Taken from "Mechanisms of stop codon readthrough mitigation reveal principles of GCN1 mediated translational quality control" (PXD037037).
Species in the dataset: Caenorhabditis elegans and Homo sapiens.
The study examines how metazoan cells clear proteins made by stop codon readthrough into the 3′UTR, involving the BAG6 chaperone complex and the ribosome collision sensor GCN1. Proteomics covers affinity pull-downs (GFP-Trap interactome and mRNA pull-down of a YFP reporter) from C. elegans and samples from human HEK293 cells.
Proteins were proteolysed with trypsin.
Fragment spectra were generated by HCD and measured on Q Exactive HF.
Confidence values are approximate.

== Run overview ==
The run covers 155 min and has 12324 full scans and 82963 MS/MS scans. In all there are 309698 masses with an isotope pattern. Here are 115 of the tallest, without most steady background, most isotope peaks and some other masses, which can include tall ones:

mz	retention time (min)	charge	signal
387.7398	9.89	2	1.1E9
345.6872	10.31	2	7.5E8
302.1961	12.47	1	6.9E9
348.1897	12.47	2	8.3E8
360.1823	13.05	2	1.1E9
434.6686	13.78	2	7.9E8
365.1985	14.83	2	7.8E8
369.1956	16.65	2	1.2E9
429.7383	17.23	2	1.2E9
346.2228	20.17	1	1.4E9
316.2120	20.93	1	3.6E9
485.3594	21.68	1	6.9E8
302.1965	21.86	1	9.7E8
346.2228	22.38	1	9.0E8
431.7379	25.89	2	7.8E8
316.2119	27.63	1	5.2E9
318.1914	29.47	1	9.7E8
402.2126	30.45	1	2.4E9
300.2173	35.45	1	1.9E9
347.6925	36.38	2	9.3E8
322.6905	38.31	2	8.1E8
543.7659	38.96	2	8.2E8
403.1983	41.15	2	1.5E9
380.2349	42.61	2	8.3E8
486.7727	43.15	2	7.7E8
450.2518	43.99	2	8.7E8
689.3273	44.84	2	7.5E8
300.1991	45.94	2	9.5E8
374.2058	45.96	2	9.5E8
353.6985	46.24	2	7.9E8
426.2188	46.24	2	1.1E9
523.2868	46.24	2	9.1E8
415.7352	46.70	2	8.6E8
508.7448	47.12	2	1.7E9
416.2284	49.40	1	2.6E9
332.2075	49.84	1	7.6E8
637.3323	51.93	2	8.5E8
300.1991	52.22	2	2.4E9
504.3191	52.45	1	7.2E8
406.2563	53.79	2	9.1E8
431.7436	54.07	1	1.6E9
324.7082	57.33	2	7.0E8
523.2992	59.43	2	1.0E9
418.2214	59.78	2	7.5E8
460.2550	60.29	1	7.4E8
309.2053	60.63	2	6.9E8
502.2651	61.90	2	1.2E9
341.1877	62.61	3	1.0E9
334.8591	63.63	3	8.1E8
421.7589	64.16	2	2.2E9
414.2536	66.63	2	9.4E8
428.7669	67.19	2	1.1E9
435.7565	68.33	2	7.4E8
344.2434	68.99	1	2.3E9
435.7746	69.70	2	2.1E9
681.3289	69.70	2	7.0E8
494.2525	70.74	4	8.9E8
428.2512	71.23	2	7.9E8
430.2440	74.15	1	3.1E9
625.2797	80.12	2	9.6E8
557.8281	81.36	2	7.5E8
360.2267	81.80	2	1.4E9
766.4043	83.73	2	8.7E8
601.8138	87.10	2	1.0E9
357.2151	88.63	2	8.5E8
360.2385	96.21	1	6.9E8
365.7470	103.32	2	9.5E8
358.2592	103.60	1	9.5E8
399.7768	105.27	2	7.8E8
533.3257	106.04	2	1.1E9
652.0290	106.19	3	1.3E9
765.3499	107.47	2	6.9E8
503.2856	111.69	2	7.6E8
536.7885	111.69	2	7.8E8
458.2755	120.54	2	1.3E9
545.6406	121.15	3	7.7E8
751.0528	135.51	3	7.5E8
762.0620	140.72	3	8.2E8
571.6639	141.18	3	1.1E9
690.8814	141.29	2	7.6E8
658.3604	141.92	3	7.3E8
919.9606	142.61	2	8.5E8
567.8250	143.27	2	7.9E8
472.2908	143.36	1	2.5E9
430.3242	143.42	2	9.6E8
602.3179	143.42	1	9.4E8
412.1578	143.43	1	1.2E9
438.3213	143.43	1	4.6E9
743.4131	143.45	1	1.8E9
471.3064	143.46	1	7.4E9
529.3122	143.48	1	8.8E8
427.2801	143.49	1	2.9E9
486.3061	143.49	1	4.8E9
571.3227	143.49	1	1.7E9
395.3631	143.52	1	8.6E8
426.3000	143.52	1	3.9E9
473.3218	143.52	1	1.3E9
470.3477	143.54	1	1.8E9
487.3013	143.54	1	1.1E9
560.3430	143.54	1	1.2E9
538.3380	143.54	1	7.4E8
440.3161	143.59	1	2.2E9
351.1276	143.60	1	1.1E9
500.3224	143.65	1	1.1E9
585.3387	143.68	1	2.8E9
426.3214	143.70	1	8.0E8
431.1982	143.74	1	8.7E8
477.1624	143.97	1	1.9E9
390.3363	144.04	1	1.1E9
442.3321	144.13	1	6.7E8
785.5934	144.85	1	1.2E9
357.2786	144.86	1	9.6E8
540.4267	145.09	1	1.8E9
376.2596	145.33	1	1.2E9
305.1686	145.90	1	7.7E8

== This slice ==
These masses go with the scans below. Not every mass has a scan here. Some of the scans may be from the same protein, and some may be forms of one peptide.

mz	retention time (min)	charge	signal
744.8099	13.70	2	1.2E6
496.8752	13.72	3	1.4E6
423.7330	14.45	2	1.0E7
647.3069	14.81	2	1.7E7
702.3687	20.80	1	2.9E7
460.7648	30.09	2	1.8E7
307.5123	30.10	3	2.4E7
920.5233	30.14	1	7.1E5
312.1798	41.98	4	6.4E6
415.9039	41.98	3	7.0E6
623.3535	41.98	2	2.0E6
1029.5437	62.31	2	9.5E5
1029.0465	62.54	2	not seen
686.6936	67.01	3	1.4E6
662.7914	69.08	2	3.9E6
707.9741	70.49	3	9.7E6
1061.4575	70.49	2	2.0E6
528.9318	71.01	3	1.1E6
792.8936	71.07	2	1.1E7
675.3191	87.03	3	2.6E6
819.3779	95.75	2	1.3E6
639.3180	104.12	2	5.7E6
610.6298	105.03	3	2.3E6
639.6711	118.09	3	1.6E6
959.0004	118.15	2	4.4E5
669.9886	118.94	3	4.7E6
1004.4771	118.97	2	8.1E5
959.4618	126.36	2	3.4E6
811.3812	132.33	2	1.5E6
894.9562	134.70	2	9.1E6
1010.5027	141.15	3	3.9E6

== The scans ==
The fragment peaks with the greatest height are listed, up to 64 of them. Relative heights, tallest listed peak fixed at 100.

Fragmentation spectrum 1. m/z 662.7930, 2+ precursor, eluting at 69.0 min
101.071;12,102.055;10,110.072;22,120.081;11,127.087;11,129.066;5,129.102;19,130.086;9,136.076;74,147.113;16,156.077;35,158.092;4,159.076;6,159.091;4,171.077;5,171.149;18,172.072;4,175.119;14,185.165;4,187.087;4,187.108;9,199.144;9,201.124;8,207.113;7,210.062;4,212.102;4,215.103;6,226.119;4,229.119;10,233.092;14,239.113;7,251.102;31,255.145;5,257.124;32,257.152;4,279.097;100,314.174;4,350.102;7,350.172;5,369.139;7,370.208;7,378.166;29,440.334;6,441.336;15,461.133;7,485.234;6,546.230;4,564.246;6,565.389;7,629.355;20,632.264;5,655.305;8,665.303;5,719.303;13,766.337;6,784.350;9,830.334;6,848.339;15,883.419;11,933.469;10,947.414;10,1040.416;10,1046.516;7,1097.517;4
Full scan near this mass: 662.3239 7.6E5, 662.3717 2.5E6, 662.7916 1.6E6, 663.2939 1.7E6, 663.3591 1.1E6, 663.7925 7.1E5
Likeliest peptide: YDVVESM(+15.99)DITH
Chance of being right: 99%
Alternative assignments: n/a
Source protein: Proteasome subunit beta (pbs-2, O62102)
Fragment annotation: {"imm. E": 102.06, "imm. H": 110.07, "imm. Y": 136.08, "y1": 156.08, "int. VV-28": 171.15, "int. DV-28": 187.11, "int. VV": 199.14, "int. VE-28": 201.12, "int. DV": 215.10, "int. VE": 229.12, "y2-18": 239.11, "a2": 251.10, "y2": 257.12, "b2": 279.10, "int. SM(+15.99)D": 350.10, "a3": 350.17, "y3": 370.21, "b3": 378.17, "y4": 485.23, "y5": 632.26, "y6-64": 655.31, "y6": 719.30, "y7-64": 784.35, "y7-18": 830.33, "y7": 848.34, "y8-64": 883.42, "y8": 947.41, "y10-64": 1097.52}

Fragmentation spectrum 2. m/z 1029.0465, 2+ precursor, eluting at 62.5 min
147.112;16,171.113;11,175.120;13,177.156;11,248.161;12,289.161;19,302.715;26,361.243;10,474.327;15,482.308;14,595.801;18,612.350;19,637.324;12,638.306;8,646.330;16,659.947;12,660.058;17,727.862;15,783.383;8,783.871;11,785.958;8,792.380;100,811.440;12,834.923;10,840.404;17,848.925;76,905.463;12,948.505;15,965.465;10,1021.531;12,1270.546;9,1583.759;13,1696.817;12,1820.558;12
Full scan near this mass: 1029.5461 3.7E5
Likeliest peptide: LNRVEQAHQNTYELITK
Chance of being right: 99%
Alternative assignments: n/a
Source protein: CCHC-type domain-containing protein (CELE_F15D4.5, Q93513)
Fragment annotation: {"y1": 147.11, "y2": 248.16, "y3": 361.24, "y4": 474.33, "b10^2": 595.80, "b5": 612.35, "b11-18^2": 637.32, "b11^2": 646.33, "b12^2": 727.86, "b13-18^2": 783.38, "b13-17^2": 783.87, "b13^2": 792.38, "b7": 811.44, "b14-17^2": 840.40, "b14^2": 848.93, "b15^2": 905.46, "b8": 948.51, "b13": 1583.76, "b14": 1696.82}

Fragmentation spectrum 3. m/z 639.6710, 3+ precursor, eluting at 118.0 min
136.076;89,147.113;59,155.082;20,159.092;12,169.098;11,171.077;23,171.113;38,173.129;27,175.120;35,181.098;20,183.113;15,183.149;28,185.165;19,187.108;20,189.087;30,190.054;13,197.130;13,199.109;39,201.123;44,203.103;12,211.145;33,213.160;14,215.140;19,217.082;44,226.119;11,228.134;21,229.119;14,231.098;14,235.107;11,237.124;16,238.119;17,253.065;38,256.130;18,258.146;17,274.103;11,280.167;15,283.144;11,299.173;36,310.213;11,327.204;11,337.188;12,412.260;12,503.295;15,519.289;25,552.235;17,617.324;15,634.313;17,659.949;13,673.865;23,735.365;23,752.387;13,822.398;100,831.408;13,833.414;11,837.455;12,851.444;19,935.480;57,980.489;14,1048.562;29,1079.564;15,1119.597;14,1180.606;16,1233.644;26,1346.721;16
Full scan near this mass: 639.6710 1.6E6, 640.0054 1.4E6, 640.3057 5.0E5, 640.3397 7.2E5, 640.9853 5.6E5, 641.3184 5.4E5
Likeliest peptide: TDGPTVINALISTDSERK
Chance of being right: 99%
Alternative assignments: n/a
Source protein: 2-hydroxyacyl-CoA lyase (hacl-1, Q17474)
Fragment annotation: {"y1": 147.11, "a2": 189.09, "b2": 217.08, "int. GPT-18": 238.12, "int. GPT": 256.13, "b3": 274.10, "int. INA": 299.17, "int. VIN": 327.20, "y4": 519.29, "y11^2": 617.32, "y5": 634.31, "y12^2": 673.87, "y6": 735.37, "y7": 822.40, "y8": 935.48, "y9": 1048.56, "y10": 1119.60, "y11": 1233.64, "y12": 1346.72}

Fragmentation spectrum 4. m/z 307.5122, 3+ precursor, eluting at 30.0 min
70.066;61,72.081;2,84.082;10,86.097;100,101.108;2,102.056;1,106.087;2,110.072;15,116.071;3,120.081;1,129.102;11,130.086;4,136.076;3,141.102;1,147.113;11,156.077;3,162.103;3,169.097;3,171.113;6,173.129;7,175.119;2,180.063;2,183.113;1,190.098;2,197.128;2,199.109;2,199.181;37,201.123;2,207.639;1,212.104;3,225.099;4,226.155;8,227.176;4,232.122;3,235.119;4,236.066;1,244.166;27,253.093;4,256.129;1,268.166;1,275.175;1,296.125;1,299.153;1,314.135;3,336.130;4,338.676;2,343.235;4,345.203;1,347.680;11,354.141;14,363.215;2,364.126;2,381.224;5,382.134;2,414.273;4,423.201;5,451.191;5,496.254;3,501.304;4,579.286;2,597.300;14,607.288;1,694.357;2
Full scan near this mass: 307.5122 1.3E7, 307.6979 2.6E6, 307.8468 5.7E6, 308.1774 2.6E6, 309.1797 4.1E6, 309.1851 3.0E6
Likeliest peptide: LLPTDHPK
Chance of being right: 99%
Alternative assignments: n/a
Source protein: CCHC-type domain-containing protein (CELE_F15D4.5, Q93513)
Fragment annotation: {"imm. P": 70.07, "imm. K-17": 84.08, "imm. L/I": 86.10, "imm. K": 101.11, "imm. H": 110.07, "y1-18": 129.10, "y1-17": 130.09, "y1": 147.11, "int. PT-28": 171.11, "int. PT": 199.11, "a2": 199.18, "int. DH-28": 225.10, "y2-18": 226.16, "b2": 227.18, "y6^3": 232.12, "int. HP": 235.12, "y2": 244.17, "int. DH": 253.09, "int. PTD-18": 296.13, "y5^2": 299.15, "int. PTD": 314.14, "int. TDH-18": 336.13, "y6-18^2": 338.68, "y6^2": 347.68, "int. TDH": 354.14, "y3-18": 363.22, "y3": 381.22, "int. PTDH": 451.19, "y4": 496.25, "y5-18": 579.29, "y5": 597.30, "y6": 694.36}

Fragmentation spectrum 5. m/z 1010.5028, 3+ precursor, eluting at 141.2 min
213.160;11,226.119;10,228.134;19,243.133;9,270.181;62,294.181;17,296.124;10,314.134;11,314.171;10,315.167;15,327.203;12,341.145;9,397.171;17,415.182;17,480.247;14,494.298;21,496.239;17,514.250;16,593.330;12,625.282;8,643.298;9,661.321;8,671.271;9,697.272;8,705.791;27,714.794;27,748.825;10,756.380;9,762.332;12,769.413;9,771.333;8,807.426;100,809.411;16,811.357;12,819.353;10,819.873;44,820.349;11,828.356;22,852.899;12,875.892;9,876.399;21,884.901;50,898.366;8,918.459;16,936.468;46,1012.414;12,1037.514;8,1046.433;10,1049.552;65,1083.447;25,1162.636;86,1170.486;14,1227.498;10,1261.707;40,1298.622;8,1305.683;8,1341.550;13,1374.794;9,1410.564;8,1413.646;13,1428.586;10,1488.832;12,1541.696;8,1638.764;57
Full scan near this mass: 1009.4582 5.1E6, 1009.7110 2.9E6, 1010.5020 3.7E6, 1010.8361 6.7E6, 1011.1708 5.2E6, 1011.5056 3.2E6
Likeliest peptide: ALEAGM(+15.99)HGDNASGNSLNLVIIEPSETVFK
Chance of being right: 99%
Alternative assignments: n/a
Source protein: Proteasome subunit beta (pbs-2, O62102)
Fragment annotation: {"int. LV": 213.16, "int. LN": 228.13, "int. LE": 243.13, "y2": 294.18, "int. EPS-18": 296.12, "int. EPS": 314.13, "b3": 314.17, "int. NSL": 315.17, "int. NLV": 327.20, "int. PSET": 415.18, "y4": 494.30, "int. PSETV": 514.25, "int. PSETVF": 661.32, "b15-18^2": 705.79, "b15^2": 714.79, "b16-18^2": 762.33, "b16^2": 771.33, "y7": 807.43, "b17-18^2": 819.35, "b17^2": 828.36, "b18-18^2": 875.89, "b18^2": 884.90, "b9": 898.37, "y8-18": 918.46, "y8": 936.47, "b10": 1012.41, "y9": 1049.55, "b11": 1083.45, "y10": 1162.64, "b12": 1170.49, "b13": 1227.50, "y11": 1261.71, "b14": 1341.55, "y12": 1374.79, "b15-18": 1410.56, "b15": 1428.59, "y13": 1488.83}

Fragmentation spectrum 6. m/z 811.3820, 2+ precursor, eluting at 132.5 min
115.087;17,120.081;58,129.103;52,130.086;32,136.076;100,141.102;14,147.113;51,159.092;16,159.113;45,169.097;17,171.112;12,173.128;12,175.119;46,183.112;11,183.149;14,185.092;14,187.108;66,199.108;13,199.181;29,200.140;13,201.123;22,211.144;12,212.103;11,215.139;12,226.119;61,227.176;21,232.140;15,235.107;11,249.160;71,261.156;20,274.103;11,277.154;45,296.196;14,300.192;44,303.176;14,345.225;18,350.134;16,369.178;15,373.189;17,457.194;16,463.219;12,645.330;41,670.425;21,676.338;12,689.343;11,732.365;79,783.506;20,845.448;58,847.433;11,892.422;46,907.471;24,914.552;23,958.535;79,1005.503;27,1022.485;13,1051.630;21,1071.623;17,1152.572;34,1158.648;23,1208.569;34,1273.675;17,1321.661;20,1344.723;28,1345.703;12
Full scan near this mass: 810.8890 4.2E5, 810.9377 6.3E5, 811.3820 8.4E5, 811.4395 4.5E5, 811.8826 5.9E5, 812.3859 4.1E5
Likeliest peptide: EDPQFISEMIEQR
Chance of being right: 90%
Alternative assignments: n/a
Source protein: CCHC-type domain-containing protein (CELE_F15D4.5, Q93513)
Fragment annotation: {"imm. F": 120.08, "y1": 175.12, "y2": 303.18, "y5": 676.34, "y11^2": 689.34, "y7": 892.42, "y8": 1005.50, "y9": 1152.57}

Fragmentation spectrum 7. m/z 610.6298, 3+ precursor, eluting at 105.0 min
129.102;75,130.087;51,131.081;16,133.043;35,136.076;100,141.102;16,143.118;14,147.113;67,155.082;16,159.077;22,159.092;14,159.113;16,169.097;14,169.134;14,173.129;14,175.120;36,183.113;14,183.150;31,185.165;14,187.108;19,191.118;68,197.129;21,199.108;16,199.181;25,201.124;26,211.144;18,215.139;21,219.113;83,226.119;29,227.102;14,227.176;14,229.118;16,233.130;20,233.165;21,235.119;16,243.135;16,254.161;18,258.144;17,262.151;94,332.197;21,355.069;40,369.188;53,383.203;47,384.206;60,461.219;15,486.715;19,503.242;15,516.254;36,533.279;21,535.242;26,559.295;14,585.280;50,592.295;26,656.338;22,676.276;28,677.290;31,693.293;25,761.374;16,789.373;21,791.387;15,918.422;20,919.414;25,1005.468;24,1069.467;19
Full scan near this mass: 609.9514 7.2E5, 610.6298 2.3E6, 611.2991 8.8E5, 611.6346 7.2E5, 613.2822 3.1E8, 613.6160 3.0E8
Likeliest peptide: AFLLGVC(+57.02)PHDM(+15.99)VPDSR
Chance of being right: 90%
Alternative assignments: n/a
Source protein: LUC7-related splicing factor homolog (luc-7L, Q09217)
Fragment annotation: {"imm. C(cam)": 133.04, "y1": 175.12, "a2": 191.12, "b2": 219.11, "y2": 262.15, "b3": 332.20, "y8^2": 486.72, "y9-64^2": 503.24, "y9^2": 535.24, "y6-64": 656.34, "y9": 1069.47}

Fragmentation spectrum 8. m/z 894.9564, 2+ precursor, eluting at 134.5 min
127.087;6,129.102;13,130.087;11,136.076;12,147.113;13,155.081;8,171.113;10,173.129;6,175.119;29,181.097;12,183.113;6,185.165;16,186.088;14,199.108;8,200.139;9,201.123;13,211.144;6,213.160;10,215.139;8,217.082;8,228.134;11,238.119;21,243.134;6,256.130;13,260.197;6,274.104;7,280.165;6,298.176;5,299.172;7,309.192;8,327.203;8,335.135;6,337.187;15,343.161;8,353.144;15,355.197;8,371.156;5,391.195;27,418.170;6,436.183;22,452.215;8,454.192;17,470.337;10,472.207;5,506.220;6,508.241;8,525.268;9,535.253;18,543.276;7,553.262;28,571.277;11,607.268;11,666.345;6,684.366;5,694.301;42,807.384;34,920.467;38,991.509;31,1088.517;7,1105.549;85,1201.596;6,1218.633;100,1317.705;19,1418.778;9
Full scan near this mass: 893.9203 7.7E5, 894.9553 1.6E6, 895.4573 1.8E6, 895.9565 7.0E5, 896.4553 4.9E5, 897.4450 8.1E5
Compared with scan 3, the neutral mass is about 128.09 Da lighter. Shared peaks include scan 3's b2 and b3. Shifted by that mass: that scan's y4 to 391.20 (y3 here), y5 to 506.22 (y4 here), y6 to 607.27 (y5 here), y7 to 694.30 (y6 here), y8 to 807.38 (y7 here).
Likeliest peptide: TDGPTVINALISTDSER
Chance of being right: 99%
Alternative assignments: n/a
Source protein: 2-hydroxyacyl-CoA lyase (hacl-1, Q17474)
Fragment annotation: {"int. GP-28": 127.09, "int. GP": 155.08, "int. PT-28": 171.11, "int. TV-28": 173.13, "y1": 175.12, "int. PT-18": 181.10, "int. TV-18": 183.11, "int. VI-28": 185.17, "int. NA": 186.09, "int. PT": 199.11, "int. IN-28": 200.14, "int. TV": 201.12, "int. VI": 213.16, "b2": 217.08, "int. IN": 228.13, "int. GPT-18": 238.12, "int. GPT": 256.13, "b3": 274.10, "int. PTV-18": 280.17, "int. PTV": 298.18, "int. INA": 299.17, "int. VIN": 327.20, "a4": 343.16, "b4-18": 353.14, "int. GPTV": 355.20, "b4": 371.16, "y3": 391.20, "b5-18": 454.19, "b5": 472.21, "y4": 506.22, "a6": 543.28, "b6-18": 553.26, "b6": 571.28, "y5": 607.27, "b7-18": 666.35, "y6": 694.30, "y7": 807.38, "y8": 920.47, "y9": 991.51, "y10-17": 1088.52, "y10": 1105.55, "y11-17": 1201.60, "y11": 1218.63, "y12": 1317.71}

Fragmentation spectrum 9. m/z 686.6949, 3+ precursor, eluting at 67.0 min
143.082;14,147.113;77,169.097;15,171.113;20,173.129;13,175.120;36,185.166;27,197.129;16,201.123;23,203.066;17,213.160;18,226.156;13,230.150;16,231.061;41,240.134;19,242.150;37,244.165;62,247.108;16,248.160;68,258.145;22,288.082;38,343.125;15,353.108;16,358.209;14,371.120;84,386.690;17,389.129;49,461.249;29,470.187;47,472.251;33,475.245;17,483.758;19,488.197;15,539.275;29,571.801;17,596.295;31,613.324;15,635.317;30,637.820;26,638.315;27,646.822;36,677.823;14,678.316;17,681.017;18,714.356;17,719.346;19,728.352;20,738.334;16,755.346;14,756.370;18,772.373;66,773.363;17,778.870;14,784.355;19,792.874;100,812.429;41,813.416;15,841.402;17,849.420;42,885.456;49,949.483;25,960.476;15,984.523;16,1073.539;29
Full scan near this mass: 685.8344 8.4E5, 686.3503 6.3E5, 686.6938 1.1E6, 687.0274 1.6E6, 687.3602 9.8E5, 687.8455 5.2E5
Relative to scan 2, this peptide measures about 0.98 Da heavier. Shared peaks include that scan's y1 and y2. Shifted by that mass, divided by the ion's charge: scan 2's b5 to 613.32, b7 to 812.43, b8 to 949.48, b10^2 to 596.30, b11^2 to 646.82.
Likeliest peptide: LN(+0.98)RVEQAHQNTYELITK
Chance of being right: 85%
Alternative assignments: n/a
Source protein: CCHC-type domain-containing protein (CELE_F15D4.5, Q93513)
Fragment annotation: {"y1": 147.11, "a2": 201.12, "y2-18": 230.15, "y2": 248.16, "b8^2": 475.25, "b9^2": 539.28, "b10^2": 596.30, "b5": 613.32, "b11-18^2": 637.82, "b11-17^2": 638.32, "b11^2": 646.82, "p-17^3": 681.02, "b12-18^2": 719.35, "b12^2": 728.35, "b13-17^2": 784.36, "b13^2": 792.87, "b7": 812.43, "b14^2": 849.42, "b8": 949.48}

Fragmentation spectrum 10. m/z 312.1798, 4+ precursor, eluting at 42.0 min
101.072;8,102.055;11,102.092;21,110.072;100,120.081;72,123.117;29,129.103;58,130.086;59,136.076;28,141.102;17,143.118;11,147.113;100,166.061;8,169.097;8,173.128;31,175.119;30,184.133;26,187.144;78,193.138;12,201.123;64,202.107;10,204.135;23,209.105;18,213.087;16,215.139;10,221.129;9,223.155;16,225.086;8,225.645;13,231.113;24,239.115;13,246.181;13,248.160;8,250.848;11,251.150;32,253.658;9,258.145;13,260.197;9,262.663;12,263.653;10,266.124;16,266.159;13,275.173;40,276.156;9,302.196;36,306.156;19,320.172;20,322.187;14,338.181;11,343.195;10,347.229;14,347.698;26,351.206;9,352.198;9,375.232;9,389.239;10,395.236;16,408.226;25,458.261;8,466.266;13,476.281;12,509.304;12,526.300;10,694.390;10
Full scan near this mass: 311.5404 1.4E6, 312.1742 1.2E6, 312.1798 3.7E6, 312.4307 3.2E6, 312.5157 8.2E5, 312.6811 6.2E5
Likeliest peptide: SLHTIPAHIEK
Chance of being right: 99%
Alternative assignments: n/a
Source protein: 2-hydroxyacyl-CoA lyase (hacl-1, Q17474)
Fragment annotation: {"imm. E": 102.06, "imm. H": 110.07, "y1-18": 129.10, "y1-17": 130.09, "y1": 147.11, "a2": 173.13, "b2": 201.12, "y2-18": 258.15, "y4^2": 263.65, "y2": 276.16, "int. PAH": 306.16, "b3-18": 320.17, "int. AHI": 322.19, "b3": 338.18, "y6^2": 347.70, "int. LHT": 352.20, "y3": 389.24, "y7-18^2": 395.24, "y4": 526.30, "y6": 694.39}

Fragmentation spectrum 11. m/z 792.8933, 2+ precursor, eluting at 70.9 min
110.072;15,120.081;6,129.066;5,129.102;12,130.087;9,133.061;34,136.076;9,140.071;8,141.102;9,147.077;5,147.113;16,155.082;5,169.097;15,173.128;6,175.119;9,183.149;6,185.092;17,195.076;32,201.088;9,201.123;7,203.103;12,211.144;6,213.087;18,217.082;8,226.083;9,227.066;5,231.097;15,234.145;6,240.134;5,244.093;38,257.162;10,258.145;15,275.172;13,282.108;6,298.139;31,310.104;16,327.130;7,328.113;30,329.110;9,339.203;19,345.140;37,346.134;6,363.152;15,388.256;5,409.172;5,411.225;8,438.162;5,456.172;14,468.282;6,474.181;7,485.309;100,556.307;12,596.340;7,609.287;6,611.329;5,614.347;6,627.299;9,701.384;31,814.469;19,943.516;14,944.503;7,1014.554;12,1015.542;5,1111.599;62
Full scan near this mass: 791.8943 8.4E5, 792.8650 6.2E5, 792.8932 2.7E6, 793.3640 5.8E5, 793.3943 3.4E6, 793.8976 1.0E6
Likeliest peptide: ETDQPAEISEPLQK
Chance of being right: 99%
Alternative assignments: n/a
Source protein: CCHC-type domain-containing protein (CELE_F15D4.5, Q93513)
Fragment annotation: {"y1-18": 129.10, "y1-17": 130.09, "int. PA-28": 141.10, "y1": 147.11, "int. PA": 169.10, "int. IS-28": 173.13, "int. PL-28": 183.15, "int. AE": 201.09, "int. IS": 201.12, "a2": 203.10, "int. PL": 211.14, "b2-18": 213.09, "int. TD": 217.08, "b2": 231.10, "int. DQ": 244.09, "y2-18": 257.16, "y2-17": 258.15, "y2": 275.17, "int. PAE": 298.14, "int. TDQ-18": 327.13, "b3-18": 328.11, "int. PLQ": 339.20, "int. TDQ": 345.14, "y3": 388.26, "int. PAEI": 411.23, "b4-18": 456.17, "y4-17": 468.28, "b4": 474.18, "y4": 485.31, "y10^2": 556.31, "y5-18": 596.34, "y11-18^2": 611.33, "y5": 614.35, "int. PAEISE": 627.30, "y6": 701.38, "y7": 814.47, "y8": 943.52, "y9": 1014.55, "y10": 1111.60}

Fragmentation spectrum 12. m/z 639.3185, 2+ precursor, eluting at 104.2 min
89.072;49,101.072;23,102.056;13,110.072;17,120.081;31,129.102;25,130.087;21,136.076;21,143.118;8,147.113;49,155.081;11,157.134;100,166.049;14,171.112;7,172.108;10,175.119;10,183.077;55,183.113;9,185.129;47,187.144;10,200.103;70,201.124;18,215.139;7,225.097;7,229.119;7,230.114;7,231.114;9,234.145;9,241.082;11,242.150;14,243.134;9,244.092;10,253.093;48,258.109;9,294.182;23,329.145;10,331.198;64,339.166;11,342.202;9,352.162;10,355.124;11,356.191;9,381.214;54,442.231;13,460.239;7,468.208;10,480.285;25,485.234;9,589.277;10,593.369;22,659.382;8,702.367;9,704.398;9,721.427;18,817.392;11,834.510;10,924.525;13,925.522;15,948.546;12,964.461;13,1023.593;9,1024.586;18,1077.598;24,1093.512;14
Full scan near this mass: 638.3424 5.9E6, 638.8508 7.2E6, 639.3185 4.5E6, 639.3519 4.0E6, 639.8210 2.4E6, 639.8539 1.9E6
Likeliest peptide: AIEFDLEEPSK
Chance of being right: 99%
Alternative assignments: n/a
Source protein: THO complex subunit 2 (thoc-2, Q18033)
Fragment annotation: {"imm. E": 102.06, "imm. F": 120.08, "y1-18": 129.10, "y1-17": 130.09, "y1": 147.11, "a2": 157.13, "b2": 185.13, "y2": 234.15, "y3": 331.20, "y4-18": 442.23, "y4": 460.24, "y5": 589.28, "y6": 702.37, "y7": 817.39, "y8": 964.46, "y9": 1093.51}

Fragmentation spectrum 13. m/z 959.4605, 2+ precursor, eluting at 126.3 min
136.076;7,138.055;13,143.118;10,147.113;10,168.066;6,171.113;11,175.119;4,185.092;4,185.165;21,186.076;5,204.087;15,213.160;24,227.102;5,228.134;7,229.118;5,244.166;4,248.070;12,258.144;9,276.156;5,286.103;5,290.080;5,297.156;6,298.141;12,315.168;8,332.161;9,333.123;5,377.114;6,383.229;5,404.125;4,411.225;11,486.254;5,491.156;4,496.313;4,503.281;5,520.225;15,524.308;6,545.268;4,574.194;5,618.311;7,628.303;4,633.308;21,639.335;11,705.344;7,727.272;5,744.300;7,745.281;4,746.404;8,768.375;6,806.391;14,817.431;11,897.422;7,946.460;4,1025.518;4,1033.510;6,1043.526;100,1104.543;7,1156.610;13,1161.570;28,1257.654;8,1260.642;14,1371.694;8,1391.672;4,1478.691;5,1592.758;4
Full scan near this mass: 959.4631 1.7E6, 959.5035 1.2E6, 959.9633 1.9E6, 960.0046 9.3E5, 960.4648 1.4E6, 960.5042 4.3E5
Likeliest peptide: GISC(+57.02)ENTIPEAILDEEK
Chance of being right: 99%
Alternative assignments: n/a
Source protein: CCHC-type domain-containing protein (CELE_F15D4.5, Q93513)
Fragment annotation: {"a2": 143.12, "y1": 147.11, "b2": 171.11, "b3": 258.14, "y2": 276.16, "int. PEA": 298.14, "int. SC(+57.02)E": 377.11, "int. C(+57.02)EN": 404.13, "int. IPEA": 411.23, "int. SC(+57.02)EN": 491.16, "y4": 520.23, "int. PEAIL": 524.31, "y5": 633.31, "int. PEAILD": 639.34, "b7-18": 744.30, "b7-17": 745.28, "y7": 817.43, "y9-18": 1025.52, "y9": 1043.53, "y10": 1156.61, "y11": 1257.65, "y12": 1371.69}

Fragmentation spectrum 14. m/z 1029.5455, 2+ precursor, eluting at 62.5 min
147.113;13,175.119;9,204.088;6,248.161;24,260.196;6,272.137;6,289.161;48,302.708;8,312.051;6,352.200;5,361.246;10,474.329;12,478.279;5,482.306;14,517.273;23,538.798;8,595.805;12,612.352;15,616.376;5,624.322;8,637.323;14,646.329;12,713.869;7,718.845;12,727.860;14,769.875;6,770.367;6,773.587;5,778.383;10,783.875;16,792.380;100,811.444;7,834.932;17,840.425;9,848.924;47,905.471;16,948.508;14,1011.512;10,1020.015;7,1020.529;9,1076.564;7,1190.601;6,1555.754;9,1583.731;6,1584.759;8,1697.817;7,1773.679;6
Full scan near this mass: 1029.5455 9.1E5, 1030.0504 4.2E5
Likeliest peptide: LNRVEQAHQNTYELITK via the M+1 peak
Chance of being right: 99%
Alternative assignments: n/a
Source protein: CCHC-type domain-containing protein (CELE_F15D4.5, Q93513)
Fragment annotation: {"y1": 147.11, "y2": 248.16, "y3": 361.25, "y4": 474.33, "b10^2": 595.81, "b5": 612.35, "b11-18^2": 637.32, "b11^2": 646.33, "b12-18^2": 718.85, "b12^2": 727.86, "b13-17^2": 783.88, "b13^2": 792.38, "b7": 811.44, "b14-17^2": 840.43, "b14^2": 848.92, "b15^2": 905.47, "b8": 948.51, "p-17^2": 1020.53, "b9": 1076.56, "b10": 1190.60}

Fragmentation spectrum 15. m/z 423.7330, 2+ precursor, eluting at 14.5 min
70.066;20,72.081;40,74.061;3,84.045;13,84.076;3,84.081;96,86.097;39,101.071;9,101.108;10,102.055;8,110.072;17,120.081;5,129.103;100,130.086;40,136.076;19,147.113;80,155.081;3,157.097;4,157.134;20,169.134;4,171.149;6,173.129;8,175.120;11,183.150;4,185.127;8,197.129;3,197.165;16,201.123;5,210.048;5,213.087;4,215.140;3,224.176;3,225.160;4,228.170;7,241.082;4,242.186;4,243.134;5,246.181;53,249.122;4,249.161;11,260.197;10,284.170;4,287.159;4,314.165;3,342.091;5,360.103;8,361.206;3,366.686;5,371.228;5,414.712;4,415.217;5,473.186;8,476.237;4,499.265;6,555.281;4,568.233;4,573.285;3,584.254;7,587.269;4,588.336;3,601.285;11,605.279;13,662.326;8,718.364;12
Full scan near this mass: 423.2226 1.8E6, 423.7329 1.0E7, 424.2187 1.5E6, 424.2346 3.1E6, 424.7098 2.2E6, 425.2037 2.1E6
Likeliest peptide: KIEDDVK
Chance of being right: 50%
Alternative assignments: KLEDDVK 50%
Source protein: LUC7-related splicing factor homolog (luc-7L, Q09217)
Fragment annotation (first sequence): {"imm. V": 72.08, "imm. E-18": 84.05, "imm. K-17": 84.08, "imm. L/I": 86.10, "a1": 101.11, "imm. E": 102.06, "y1-18": 129.10, "y1-17": 130.09, "y1": 147.11, "int. IE-28": 215.14, "b2-18": 224.18, "b2-17": 225.16, "y2-18": 228.17, "b2": 242.19, "int. IE": 243.13, "y2": 246.18, "int. EDD-18": 342.09, "int. EDD": 360.10, "y3": 361.21, "b3": 371.23, "p-17^2": 415.22, "int. IEDD": 473.19, "y4": 476.24, "a5": 573.29, "b5-17": 584.25, "y5-18": 587.27, "b5": 601.29, "y5": 605.28, "y6": 718.36}

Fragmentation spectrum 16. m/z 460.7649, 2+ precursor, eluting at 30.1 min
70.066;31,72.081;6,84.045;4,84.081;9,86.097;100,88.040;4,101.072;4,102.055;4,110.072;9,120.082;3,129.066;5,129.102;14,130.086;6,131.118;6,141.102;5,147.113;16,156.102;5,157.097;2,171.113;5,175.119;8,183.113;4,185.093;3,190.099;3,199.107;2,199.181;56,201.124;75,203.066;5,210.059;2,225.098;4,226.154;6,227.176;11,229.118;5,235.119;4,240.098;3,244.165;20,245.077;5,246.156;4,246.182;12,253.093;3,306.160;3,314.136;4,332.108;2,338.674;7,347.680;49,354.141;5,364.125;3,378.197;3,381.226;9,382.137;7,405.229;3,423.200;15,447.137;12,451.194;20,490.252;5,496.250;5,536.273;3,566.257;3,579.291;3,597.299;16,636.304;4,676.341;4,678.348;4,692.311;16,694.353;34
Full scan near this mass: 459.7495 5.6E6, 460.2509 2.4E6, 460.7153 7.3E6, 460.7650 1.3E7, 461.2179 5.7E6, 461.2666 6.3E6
Same neutral mass as scan 4, in a different charge state and at about the same time. Recurring here: scan 4's b2, y1, y2, y3, y4, y5, y6 and y6^2.
Likeliest peptide: LLPTDHPK
Chance of being right: 99%
Alternative assignments: n/a
Source protein: CCHC-type domain-containing protein (CELE_F15D4.5, Q93513)
Fragment annotation: {"imm. P": 70.07, "imm. K-17": 84.08, "imm. L/I": 86.10, "imm. D": 88.04, "imm. H": 110.07, "y1-18": 129.10, "y1-17": 130.09, "y1": 147.11, "int. PT-28": 171.11, "int. PT": 199.11, "a2": 199.18, "int. DH-28": 225.10, "y2-18": 226.15, "b2": 227.18, "int. HP": 235.12, "y2": 244.17, "int. DH": 253.09, "int. PTD": 314.14, "y6-18^2": 338.67, "y6^2": 347.68, "int. TDH": 354.14, "y3": 381.23, "int. PTDH": 451.19, "y4": 496.25, "y5-18": 579.29, "y5": 597.30, "y6-18": 676.34, "y6": 694.35}

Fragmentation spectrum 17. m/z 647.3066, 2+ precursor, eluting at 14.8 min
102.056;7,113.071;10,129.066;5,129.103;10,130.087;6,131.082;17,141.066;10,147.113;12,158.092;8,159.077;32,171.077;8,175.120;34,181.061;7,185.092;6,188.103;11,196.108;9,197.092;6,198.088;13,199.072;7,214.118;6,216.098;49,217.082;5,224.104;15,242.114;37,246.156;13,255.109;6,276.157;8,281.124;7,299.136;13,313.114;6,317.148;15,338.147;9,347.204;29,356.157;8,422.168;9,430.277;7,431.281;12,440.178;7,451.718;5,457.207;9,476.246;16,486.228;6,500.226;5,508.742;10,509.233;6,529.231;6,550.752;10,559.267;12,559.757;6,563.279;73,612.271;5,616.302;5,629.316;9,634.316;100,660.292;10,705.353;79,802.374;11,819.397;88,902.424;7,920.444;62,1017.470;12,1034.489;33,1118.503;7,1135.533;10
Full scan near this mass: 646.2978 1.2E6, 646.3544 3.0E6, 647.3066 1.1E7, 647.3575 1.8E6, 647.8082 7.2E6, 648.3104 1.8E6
Likeliest peptide: GTTNTNAASETAR
Chance of being right: 99%
Alternative assignments: n/a
Source protein: CCHC-type domain-containing protein (CELE_F15D4.5, Q93513)
Fragment annotation: {"imm. E": 102.06, "a2": 131.08, "b2-18": 141.07, "y1-17": 158.09, "b2": 159.08, "y1": 175.12, "int. TN-28": 188.10, "int. TN-18": 198.09, "int. SE-18": 199.07, "int. TN": 216.10, "int. SE": 217.08, "b3-18": 242.11, "y2": 246.16, "int. TTN-18": 299.14, "int. TTN": 317.15, "y3": 347.20, "b4-18": 356.16, "y9-18^2": 451.72, "b5-18": 457.21, "y4": 476.25, "y10-18^2": 508.74, "y10-17^2": 509.23, "y11-18^2": 559.27, "y11-17^2": 559.76, "y5": 563.28, "y6-18": 616.30, "y6": 634.32, "b7": 660.29, "y7": 705.35, "y8-17": 802.37, "y8": 819.40, "y9": 920.44, "y10-17": 1017.47, "y10": 1034.49, "y11-17": 1118.50, "y11": 1135.53}

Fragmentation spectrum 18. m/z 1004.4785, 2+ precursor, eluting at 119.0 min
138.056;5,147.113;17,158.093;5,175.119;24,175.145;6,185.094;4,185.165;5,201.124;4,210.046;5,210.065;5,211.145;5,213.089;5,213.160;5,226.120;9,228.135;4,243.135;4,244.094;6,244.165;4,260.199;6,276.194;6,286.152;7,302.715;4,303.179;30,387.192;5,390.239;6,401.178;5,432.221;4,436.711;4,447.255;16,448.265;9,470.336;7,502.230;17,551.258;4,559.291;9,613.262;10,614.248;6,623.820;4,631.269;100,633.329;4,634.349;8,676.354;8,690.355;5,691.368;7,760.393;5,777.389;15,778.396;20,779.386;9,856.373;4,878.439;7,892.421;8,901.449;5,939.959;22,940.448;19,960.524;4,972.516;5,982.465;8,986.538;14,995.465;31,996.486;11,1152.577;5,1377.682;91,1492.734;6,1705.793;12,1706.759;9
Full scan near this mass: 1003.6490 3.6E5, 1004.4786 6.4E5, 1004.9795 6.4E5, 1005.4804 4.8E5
Relative to scan 6, the neutral mass is about 386.19 Da heavier. Shared peaks include that scan's y1, y2, y5, y7 and y9.
Likeliest peptide: ETREDPQFISEMIEQR
Chance of being right: 99%
Alternative assignments: n/a
Source protein: CCHC-type domain-containing protein (CELE_F15D4.5, Q93513)
Fragment annotation: {"y1-17": 158.09, "y1": 175.12, "int. IS": 201.12, "b2-18": 213.09, "int. PQ": 226.12, "int. IE": 243.14, "y2-17": 286.15, "y2": 303.18, "int. RED": 401.18, "y3": 432.22, "b8^2": 502.23, "b5-18": 613.26, "b5-17": 614.25, "b5": 631.27, "y5": 676.35, "b7": 856.37, "y7": 892.42, "y15^2": 939.96, "p-18^2": 995.47, "y9": 1152.58, "y11": 1377.68, "y12": 1492.73, "b14": 1705.79}

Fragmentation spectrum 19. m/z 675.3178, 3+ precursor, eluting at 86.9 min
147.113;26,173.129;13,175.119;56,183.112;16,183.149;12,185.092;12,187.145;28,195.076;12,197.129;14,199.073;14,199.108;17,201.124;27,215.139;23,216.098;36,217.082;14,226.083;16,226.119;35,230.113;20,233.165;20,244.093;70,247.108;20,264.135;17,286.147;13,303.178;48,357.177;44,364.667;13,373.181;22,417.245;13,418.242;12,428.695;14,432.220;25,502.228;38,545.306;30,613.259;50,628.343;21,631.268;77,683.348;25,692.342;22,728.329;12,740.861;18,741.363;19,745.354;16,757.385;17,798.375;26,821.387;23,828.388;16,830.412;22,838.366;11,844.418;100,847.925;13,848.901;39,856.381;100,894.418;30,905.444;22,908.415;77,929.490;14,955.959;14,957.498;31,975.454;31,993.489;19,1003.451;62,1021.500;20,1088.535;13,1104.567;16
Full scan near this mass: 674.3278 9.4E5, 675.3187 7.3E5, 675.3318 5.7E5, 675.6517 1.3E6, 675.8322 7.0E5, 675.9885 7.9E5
Against scan 18, this peptide measures about 15.99 Da heavier. Recurring here: that scan's b5, b7, b8^2, y1, y2 and y3. Moved by the same mass: scan 18's y5 to 692.34, y7 to 908.42.
Likeliest peptide: ETREDPQFISEM(+15.99)IEQR
Chance of being right: 99%
Alternative assignments: n/a
Source protein: CCHC-type domain-containing protein (CELE_F15D4.5, Q93513)
Fragment annotation: {"y1": 175.12, "y2": 303.18, "b6^2": 364.67, "b7^2": 428.70, "y3": 432.22, "b8^2": 502.23, "y4": 545.31, "b5-18": 613.26, "y5-64": 628.34, "b5": 631.27, "y5": 692.34, "b6": 728.33, "y6-64": 757.39, "y6": 821.39, "a7": 828.39, "b7-18": 838.37, "y7-64": 844.42, "b7": 856.38, "y7": 908.42, "y8-64": 957.50, "a8": 975.45, "b8": 1003.45, "y8": 1021.50, "y9-64": 1104.57}

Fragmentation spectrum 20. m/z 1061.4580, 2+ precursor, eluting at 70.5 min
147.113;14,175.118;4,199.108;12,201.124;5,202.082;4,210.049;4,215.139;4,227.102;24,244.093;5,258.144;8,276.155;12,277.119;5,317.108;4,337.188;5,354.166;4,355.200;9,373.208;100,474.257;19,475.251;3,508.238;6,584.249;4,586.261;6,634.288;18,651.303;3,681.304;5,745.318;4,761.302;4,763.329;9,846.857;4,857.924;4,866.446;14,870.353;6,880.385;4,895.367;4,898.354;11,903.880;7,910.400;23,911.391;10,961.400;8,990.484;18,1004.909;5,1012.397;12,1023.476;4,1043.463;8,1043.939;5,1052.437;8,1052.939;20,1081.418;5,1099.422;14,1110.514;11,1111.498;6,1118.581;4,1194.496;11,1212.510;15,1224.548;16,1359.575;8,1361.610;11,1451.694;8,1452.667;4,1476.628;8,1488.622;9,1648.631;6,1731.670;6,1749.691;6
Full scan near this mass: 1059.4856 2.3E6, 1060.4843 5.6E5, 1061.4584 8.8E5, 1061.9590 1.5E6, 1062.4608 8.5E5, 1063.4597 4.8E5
Likeliest peptide: LSDNSEDHNSIFEC(+57.02)TPEK
Chance of being right: 99%
Alternative assignments: n/a
Source protein: CCHC-type domain-containing protein (CELE_F15D4.5, Q93513)
Fragment annotation: {"y1": 147.11, "int. TP": 199.11, "b2": 201.12, "int. NS": 202.08, "int. PE": 227.10, "y2-18": 258.14, "y2": 276.16, "int. FE": 277.12, "int. SDN": 317.11, "y3-18": 355.20, "y3": 373.21, "y4": 474.26, "y5": 634.29, "y11^2": 681.30, "y6-18": 745.32, "b7": 761.30, "y6": 763.33, "y14^2": 846.86, "a8": 870.35, "y15-17^2": 895.37, "b8": 898.35, "y15^2": 903.88, "y7": 910.40, "y16^2": 961.40, "y17^2": 1004.91, "b9": 1012.40, "y8": 1023.48, "p-18^2": 1052.44, "p-17^2": 1052.94, "b10-18": 1081.42, "b10": 1099.42, "y9": 1110.51, "b11-18": 1194.50, "b11": 1212.51, "y10": 1224.55, "b12": 1359.58, "y11": 1361.61, "y12": 1476.63, "b13": 1488.62, "b14": 1648.63, "b15-18": 1731.67, "b15": 1749.69}

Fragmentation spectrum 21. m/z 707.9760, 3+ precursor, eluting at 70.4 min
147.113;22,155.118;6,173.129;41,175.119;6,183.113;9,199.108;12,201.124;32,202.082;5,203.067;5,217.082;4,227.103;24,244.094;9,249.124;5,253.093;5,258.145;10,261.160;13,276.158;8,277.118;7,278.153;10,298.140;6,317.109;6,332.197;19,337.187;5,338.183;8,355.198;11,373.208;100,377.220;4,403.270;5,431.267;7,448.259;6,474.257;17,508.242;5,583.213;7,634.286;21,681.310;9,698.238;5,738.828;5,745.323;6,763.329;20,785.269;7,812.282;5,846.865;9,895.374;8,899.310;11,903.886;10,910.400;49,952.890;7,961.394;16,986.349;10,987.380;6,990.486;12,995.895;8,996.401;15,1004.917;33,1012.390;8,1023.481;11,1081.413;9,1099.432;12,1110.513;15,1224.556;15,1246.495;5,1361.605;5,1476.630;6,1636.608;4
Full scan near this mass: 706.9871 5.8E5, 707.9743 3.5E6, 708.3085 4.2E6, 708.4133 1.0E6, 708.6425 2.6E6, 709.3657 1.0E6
The same neutral mass as scan 20, in a different charge state and at about the same time. Recurring here: scan 20's y10, y11, y11^2, y12, y14^2, y15^2, y16^2 and y17^2.
Likeliest peptide: LSDNSEDHNSIFEC(+57.02)TPEK
Chance of being right: 99%
Alternative assignments: n/a
Source protein: CCHC-type domain-containing protein (CELE_F15D4.5, Q93513)
Fragment annotation: {"y1": 147.11, "a2": 173.13, "b2-18": 183.11, "int. TP": 199.11, "b2": 201.12, "int. NS": 202.08, "int. SD": 203.07, "int. SE": 217.08, "int. PE": 227.10, "int. FE-28": 249.12, "int. DH": 253.09, "y2-18": 258.15, "int. IF": 261.16, "y2": 276.16, "int. FE": 277.12, "b3-18": 298.14, "int. SDN": 317.11, "y3-18": 355.20, "y3": 373.21, "y4": 474.26, "y5": 634.29, "y11^2": 681.31, "y12^2": 738.83, "y6-18": 745.32, "y6": 763.33, "y14^2": 846.87, "y15-17^2": 895.37, "y15^2": 903.89, "y7": 910.40, "y16-17^2": 952.89, "y16^2": 961.39, "y17-18^2": 995.90, "y17-17^2": 996.40, "y17^2": 1004.92, "b9": 1012.39, "y8": 1023.48, "b10-18": 1081.41, "b10": 1099.43, "y9": 1110.51, "y10": 1224.56, "y11": 1361.61, "y12": 1476.63}

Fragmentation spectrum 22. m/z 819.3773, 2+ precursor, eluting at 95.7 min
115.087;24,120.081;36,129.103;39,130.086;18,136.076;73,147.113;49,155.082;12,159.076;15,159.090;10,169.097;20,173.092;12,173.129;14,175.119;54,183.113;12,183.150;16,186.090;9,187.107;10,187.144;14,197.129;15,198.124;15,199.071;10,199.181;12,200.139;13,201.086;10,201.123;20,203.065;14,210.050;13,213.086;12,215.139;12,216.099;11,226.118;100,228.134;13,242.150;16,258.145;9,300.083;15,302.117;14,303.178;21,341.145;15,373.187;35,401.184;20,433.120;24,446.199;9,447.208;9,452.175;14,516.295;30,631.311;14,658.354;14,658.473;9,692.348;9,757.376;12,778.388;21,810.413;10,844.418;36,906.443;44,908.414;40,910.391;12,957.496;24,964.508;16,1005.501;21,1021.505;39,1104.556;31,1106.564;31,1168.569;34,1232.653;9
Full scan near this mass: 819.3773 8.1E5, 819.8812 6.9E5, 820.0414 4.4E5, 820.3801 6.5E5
Against scan 6, the neutral mass is about 15.99 Da heavier. Shared peaks include that scan's y1 and y2. Moved by the same mass: scan 6's y7 to 908.41, y8 to 1021.51, y9 to 1168.57.
Likeliest peptide: EDPQFISEM(+15.99)IEQR
Chance of being right: 99%
Alternative assignments: n/a
Source protein: CCHC-type domain-containing protein (CELE_F15D4.5, Q93513)
Fragment annotation: {"imm. F": 120.08, "y1": 175.12, "y2": 303.18, "y7-17^2": 446.20, "b4-18": 452.18, "y5": 692.35, "y7-64": 844.42, "y7": 908.41, "y8-64": 957.50, "y8": 1021.51, "y9": 1168.57}

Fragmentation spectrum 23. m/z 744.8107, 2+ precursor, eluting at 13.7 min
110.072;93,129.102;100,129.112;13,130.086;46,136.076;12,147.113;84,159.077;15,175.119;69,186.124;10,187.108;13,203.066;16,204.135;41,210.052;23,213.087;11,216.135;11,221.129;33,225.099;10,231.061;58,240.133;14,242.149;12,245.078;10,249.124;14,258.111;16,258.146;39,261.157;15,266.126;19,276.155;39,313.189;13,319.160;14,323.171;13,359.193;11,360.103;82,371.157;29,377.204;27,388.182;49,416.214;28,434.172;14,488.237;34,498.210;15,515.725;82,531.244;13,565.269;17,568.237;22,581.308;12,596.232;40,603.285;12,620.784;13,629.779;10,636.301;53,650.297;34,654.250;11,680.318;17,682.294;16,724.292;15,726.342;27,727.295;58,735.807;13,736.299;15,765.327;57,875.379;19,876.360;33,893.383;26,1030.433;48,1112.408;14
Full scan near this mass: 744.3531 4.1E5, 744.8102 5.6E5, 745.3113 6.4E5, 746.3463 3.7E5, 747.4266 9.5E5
Likeliest peptide: DDEVHQN(+0.98)GSETEK
Chance of being right: 98%
Alternative assignments: n/a
Source protein: THO complex subunit 2 (thoc-2, Q18033)
Fragment annotation: {"imm. H": 110.07, "y1-18": 129.10, "y1-17": 130.09, "y1": 147.11, "a2": 203.07, "b2": 231.06, "int. DE": 245.08, "y2-18": 258.15, "int. HQ": 266.13, "y2": 276.16, "y3-18": 359.19, "b3": 360.10, "y3": 377.20, "y4-18": 488.24, "y9^2": 515.73, "a5": 568.24, "b5": 596.23, "y11^2": 629.78, "y6": 650.30, "b6": 724.29, "p-18^2": 735.81, "p-17^2": 736.30, "y7": 765.33, "y8-18": 875.38, "y8-17": 876.36, "y8": 893.38, "y9": 1030.43, "b10": 1112.41}

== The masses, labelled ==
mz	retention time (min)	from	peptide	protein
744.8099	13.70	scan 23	DDEVHQN(+0.98)GSETEK	thoc-2
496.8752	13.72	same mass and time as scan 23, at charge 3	DDEVHQN(+0.98)GSETEK	thoc-2
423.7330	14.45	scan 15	KIEDDVK (I or L uncertain)	luc-7L
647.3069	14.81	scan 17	GTTNTNAASETAR	CCHC-type domain-containing protein (Q93513)
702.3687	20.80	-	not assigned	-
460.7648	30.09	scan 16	LLPTDHPK	CCHC-type domain-containing protein (Q93513)
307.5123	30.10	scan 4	LLPTDHPK	CCHC-type domain-containing protein (Q93513)
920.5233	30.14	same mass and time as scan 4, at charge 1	LLPTDHPK	CCHC-type domain-containing protein (Q93513)
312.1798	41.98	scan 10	SLHTIPAHIEK	hacl-1
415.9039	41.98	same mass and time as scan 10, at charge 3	SLHTIPAHIEK	hacl-1
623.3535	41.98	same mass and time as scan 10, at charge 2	SLHTIPAHIEK	hacl-1
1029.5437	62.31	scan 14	LNRVEQAHQNTYELITK via the M+1 peak	CCHC-type domain-containing protein (Q93513)
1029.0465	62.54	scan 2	LNRVEQAHQNTYELITK	CCHC-type domain-containing protein (Q93513)
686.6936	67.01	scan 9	LN(+0.98)RVEQAHQNTYELITK	CCHC-type domain-containing protein (Q93513)
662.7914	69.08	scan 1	YDVVESM(+15.99)DITH	pbs-2
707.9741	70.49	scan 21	LSDNSEDHNSIFEC(+57.02)TPEK	CCHC-type domain-containing protein (Q93513)
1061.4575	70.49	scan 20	LSDNSEDHNSIFEC(+57.02)TPEK	CCHC-type domain-containing protein (Q93513)
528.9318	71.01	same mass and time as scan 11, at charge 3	ETDQPAEISEPLQK	CCHC-type domain-containing protein (Q93513)
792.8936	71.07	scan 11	ETDQPAEISEPLQK	CCHC-type domain-containing protein (Q93513)
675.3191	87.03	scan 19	ETREDPQFISEM(+15.99)IEQR	CCHC-type domain-containing protein (Q93513)
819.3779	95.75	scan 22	EDPQFISEM(+15.99)IEQR	CCHC-type domain-containing protein (Q93513)
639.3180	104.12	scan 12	AIEFDLEEPSK	thoc-2
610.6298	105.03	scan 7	AFLLGVC(+57.02)PHDM(+15.99)VPDSR	luc-7L
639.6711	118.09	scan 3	TDGPTVINALISTDSERK	hacl-1
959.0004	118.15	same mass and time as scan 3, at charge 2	TDGPTVINALISTDSERK	hacl-1
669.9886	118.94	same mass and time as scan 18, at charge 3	ETREDPQFISEMIEQR	CCHC-type domain-containing protein (Q93513)
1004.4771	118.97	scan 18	ETREDPQFISEMIEQR	CCHC-type domain-containing protein (Q93513)
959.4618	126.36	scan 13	GISC(+57.02)ENTIPEAILDEEK	CCHC-type domain-containing protein (Q93513)
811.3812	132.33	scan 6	EDPQFISEMIEQR	CCHC-type domain-containing protein (Q93513)
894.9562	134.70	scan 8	TDGPTVINALISTDSER	hacl-1
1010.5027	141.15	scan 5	ALEAGM(+15.99)HGDNASGNSLNLVIIEPSETVFK	pbs-2

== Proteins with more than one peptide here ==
- Scans 1 and 5: 2 peptides of Proteasome subunit beta (pbs-2, O62102). These scans cover residues 204-232 and 267-277 of its 277 residues.
- Scans 2, 4, 6, 9, 11, 13, 14, 16, 17, 18, 19, 20, 21 and 22: 8 peptides of CCHC-type domain-containing protein (CELE_F15D4.5, Q93513). These scans cover residues 49-94, 106-119, 146-171 and 220-236 of its 491 residues.
- Scans 3, 8 and 10: 3 peptides of 2-hydroxyacyl-CoA lyase (hacl-1, Q17474). These scans cover residues 201-211 and 605-622 of its 634 residues.
- Scans 7 and 15: 2 peptides of LUC7-related splicing factor homolog (luc-7L, Q09217). These scans cover residues 36-51 and 106-112 of its 313 residues.
- Scans 12 and 23: 2 peptides of THO complex subunit 2 (thoc-2, Q18033). These scans cover residues 1211-1223 and 1381-1391 of its 1437 residues.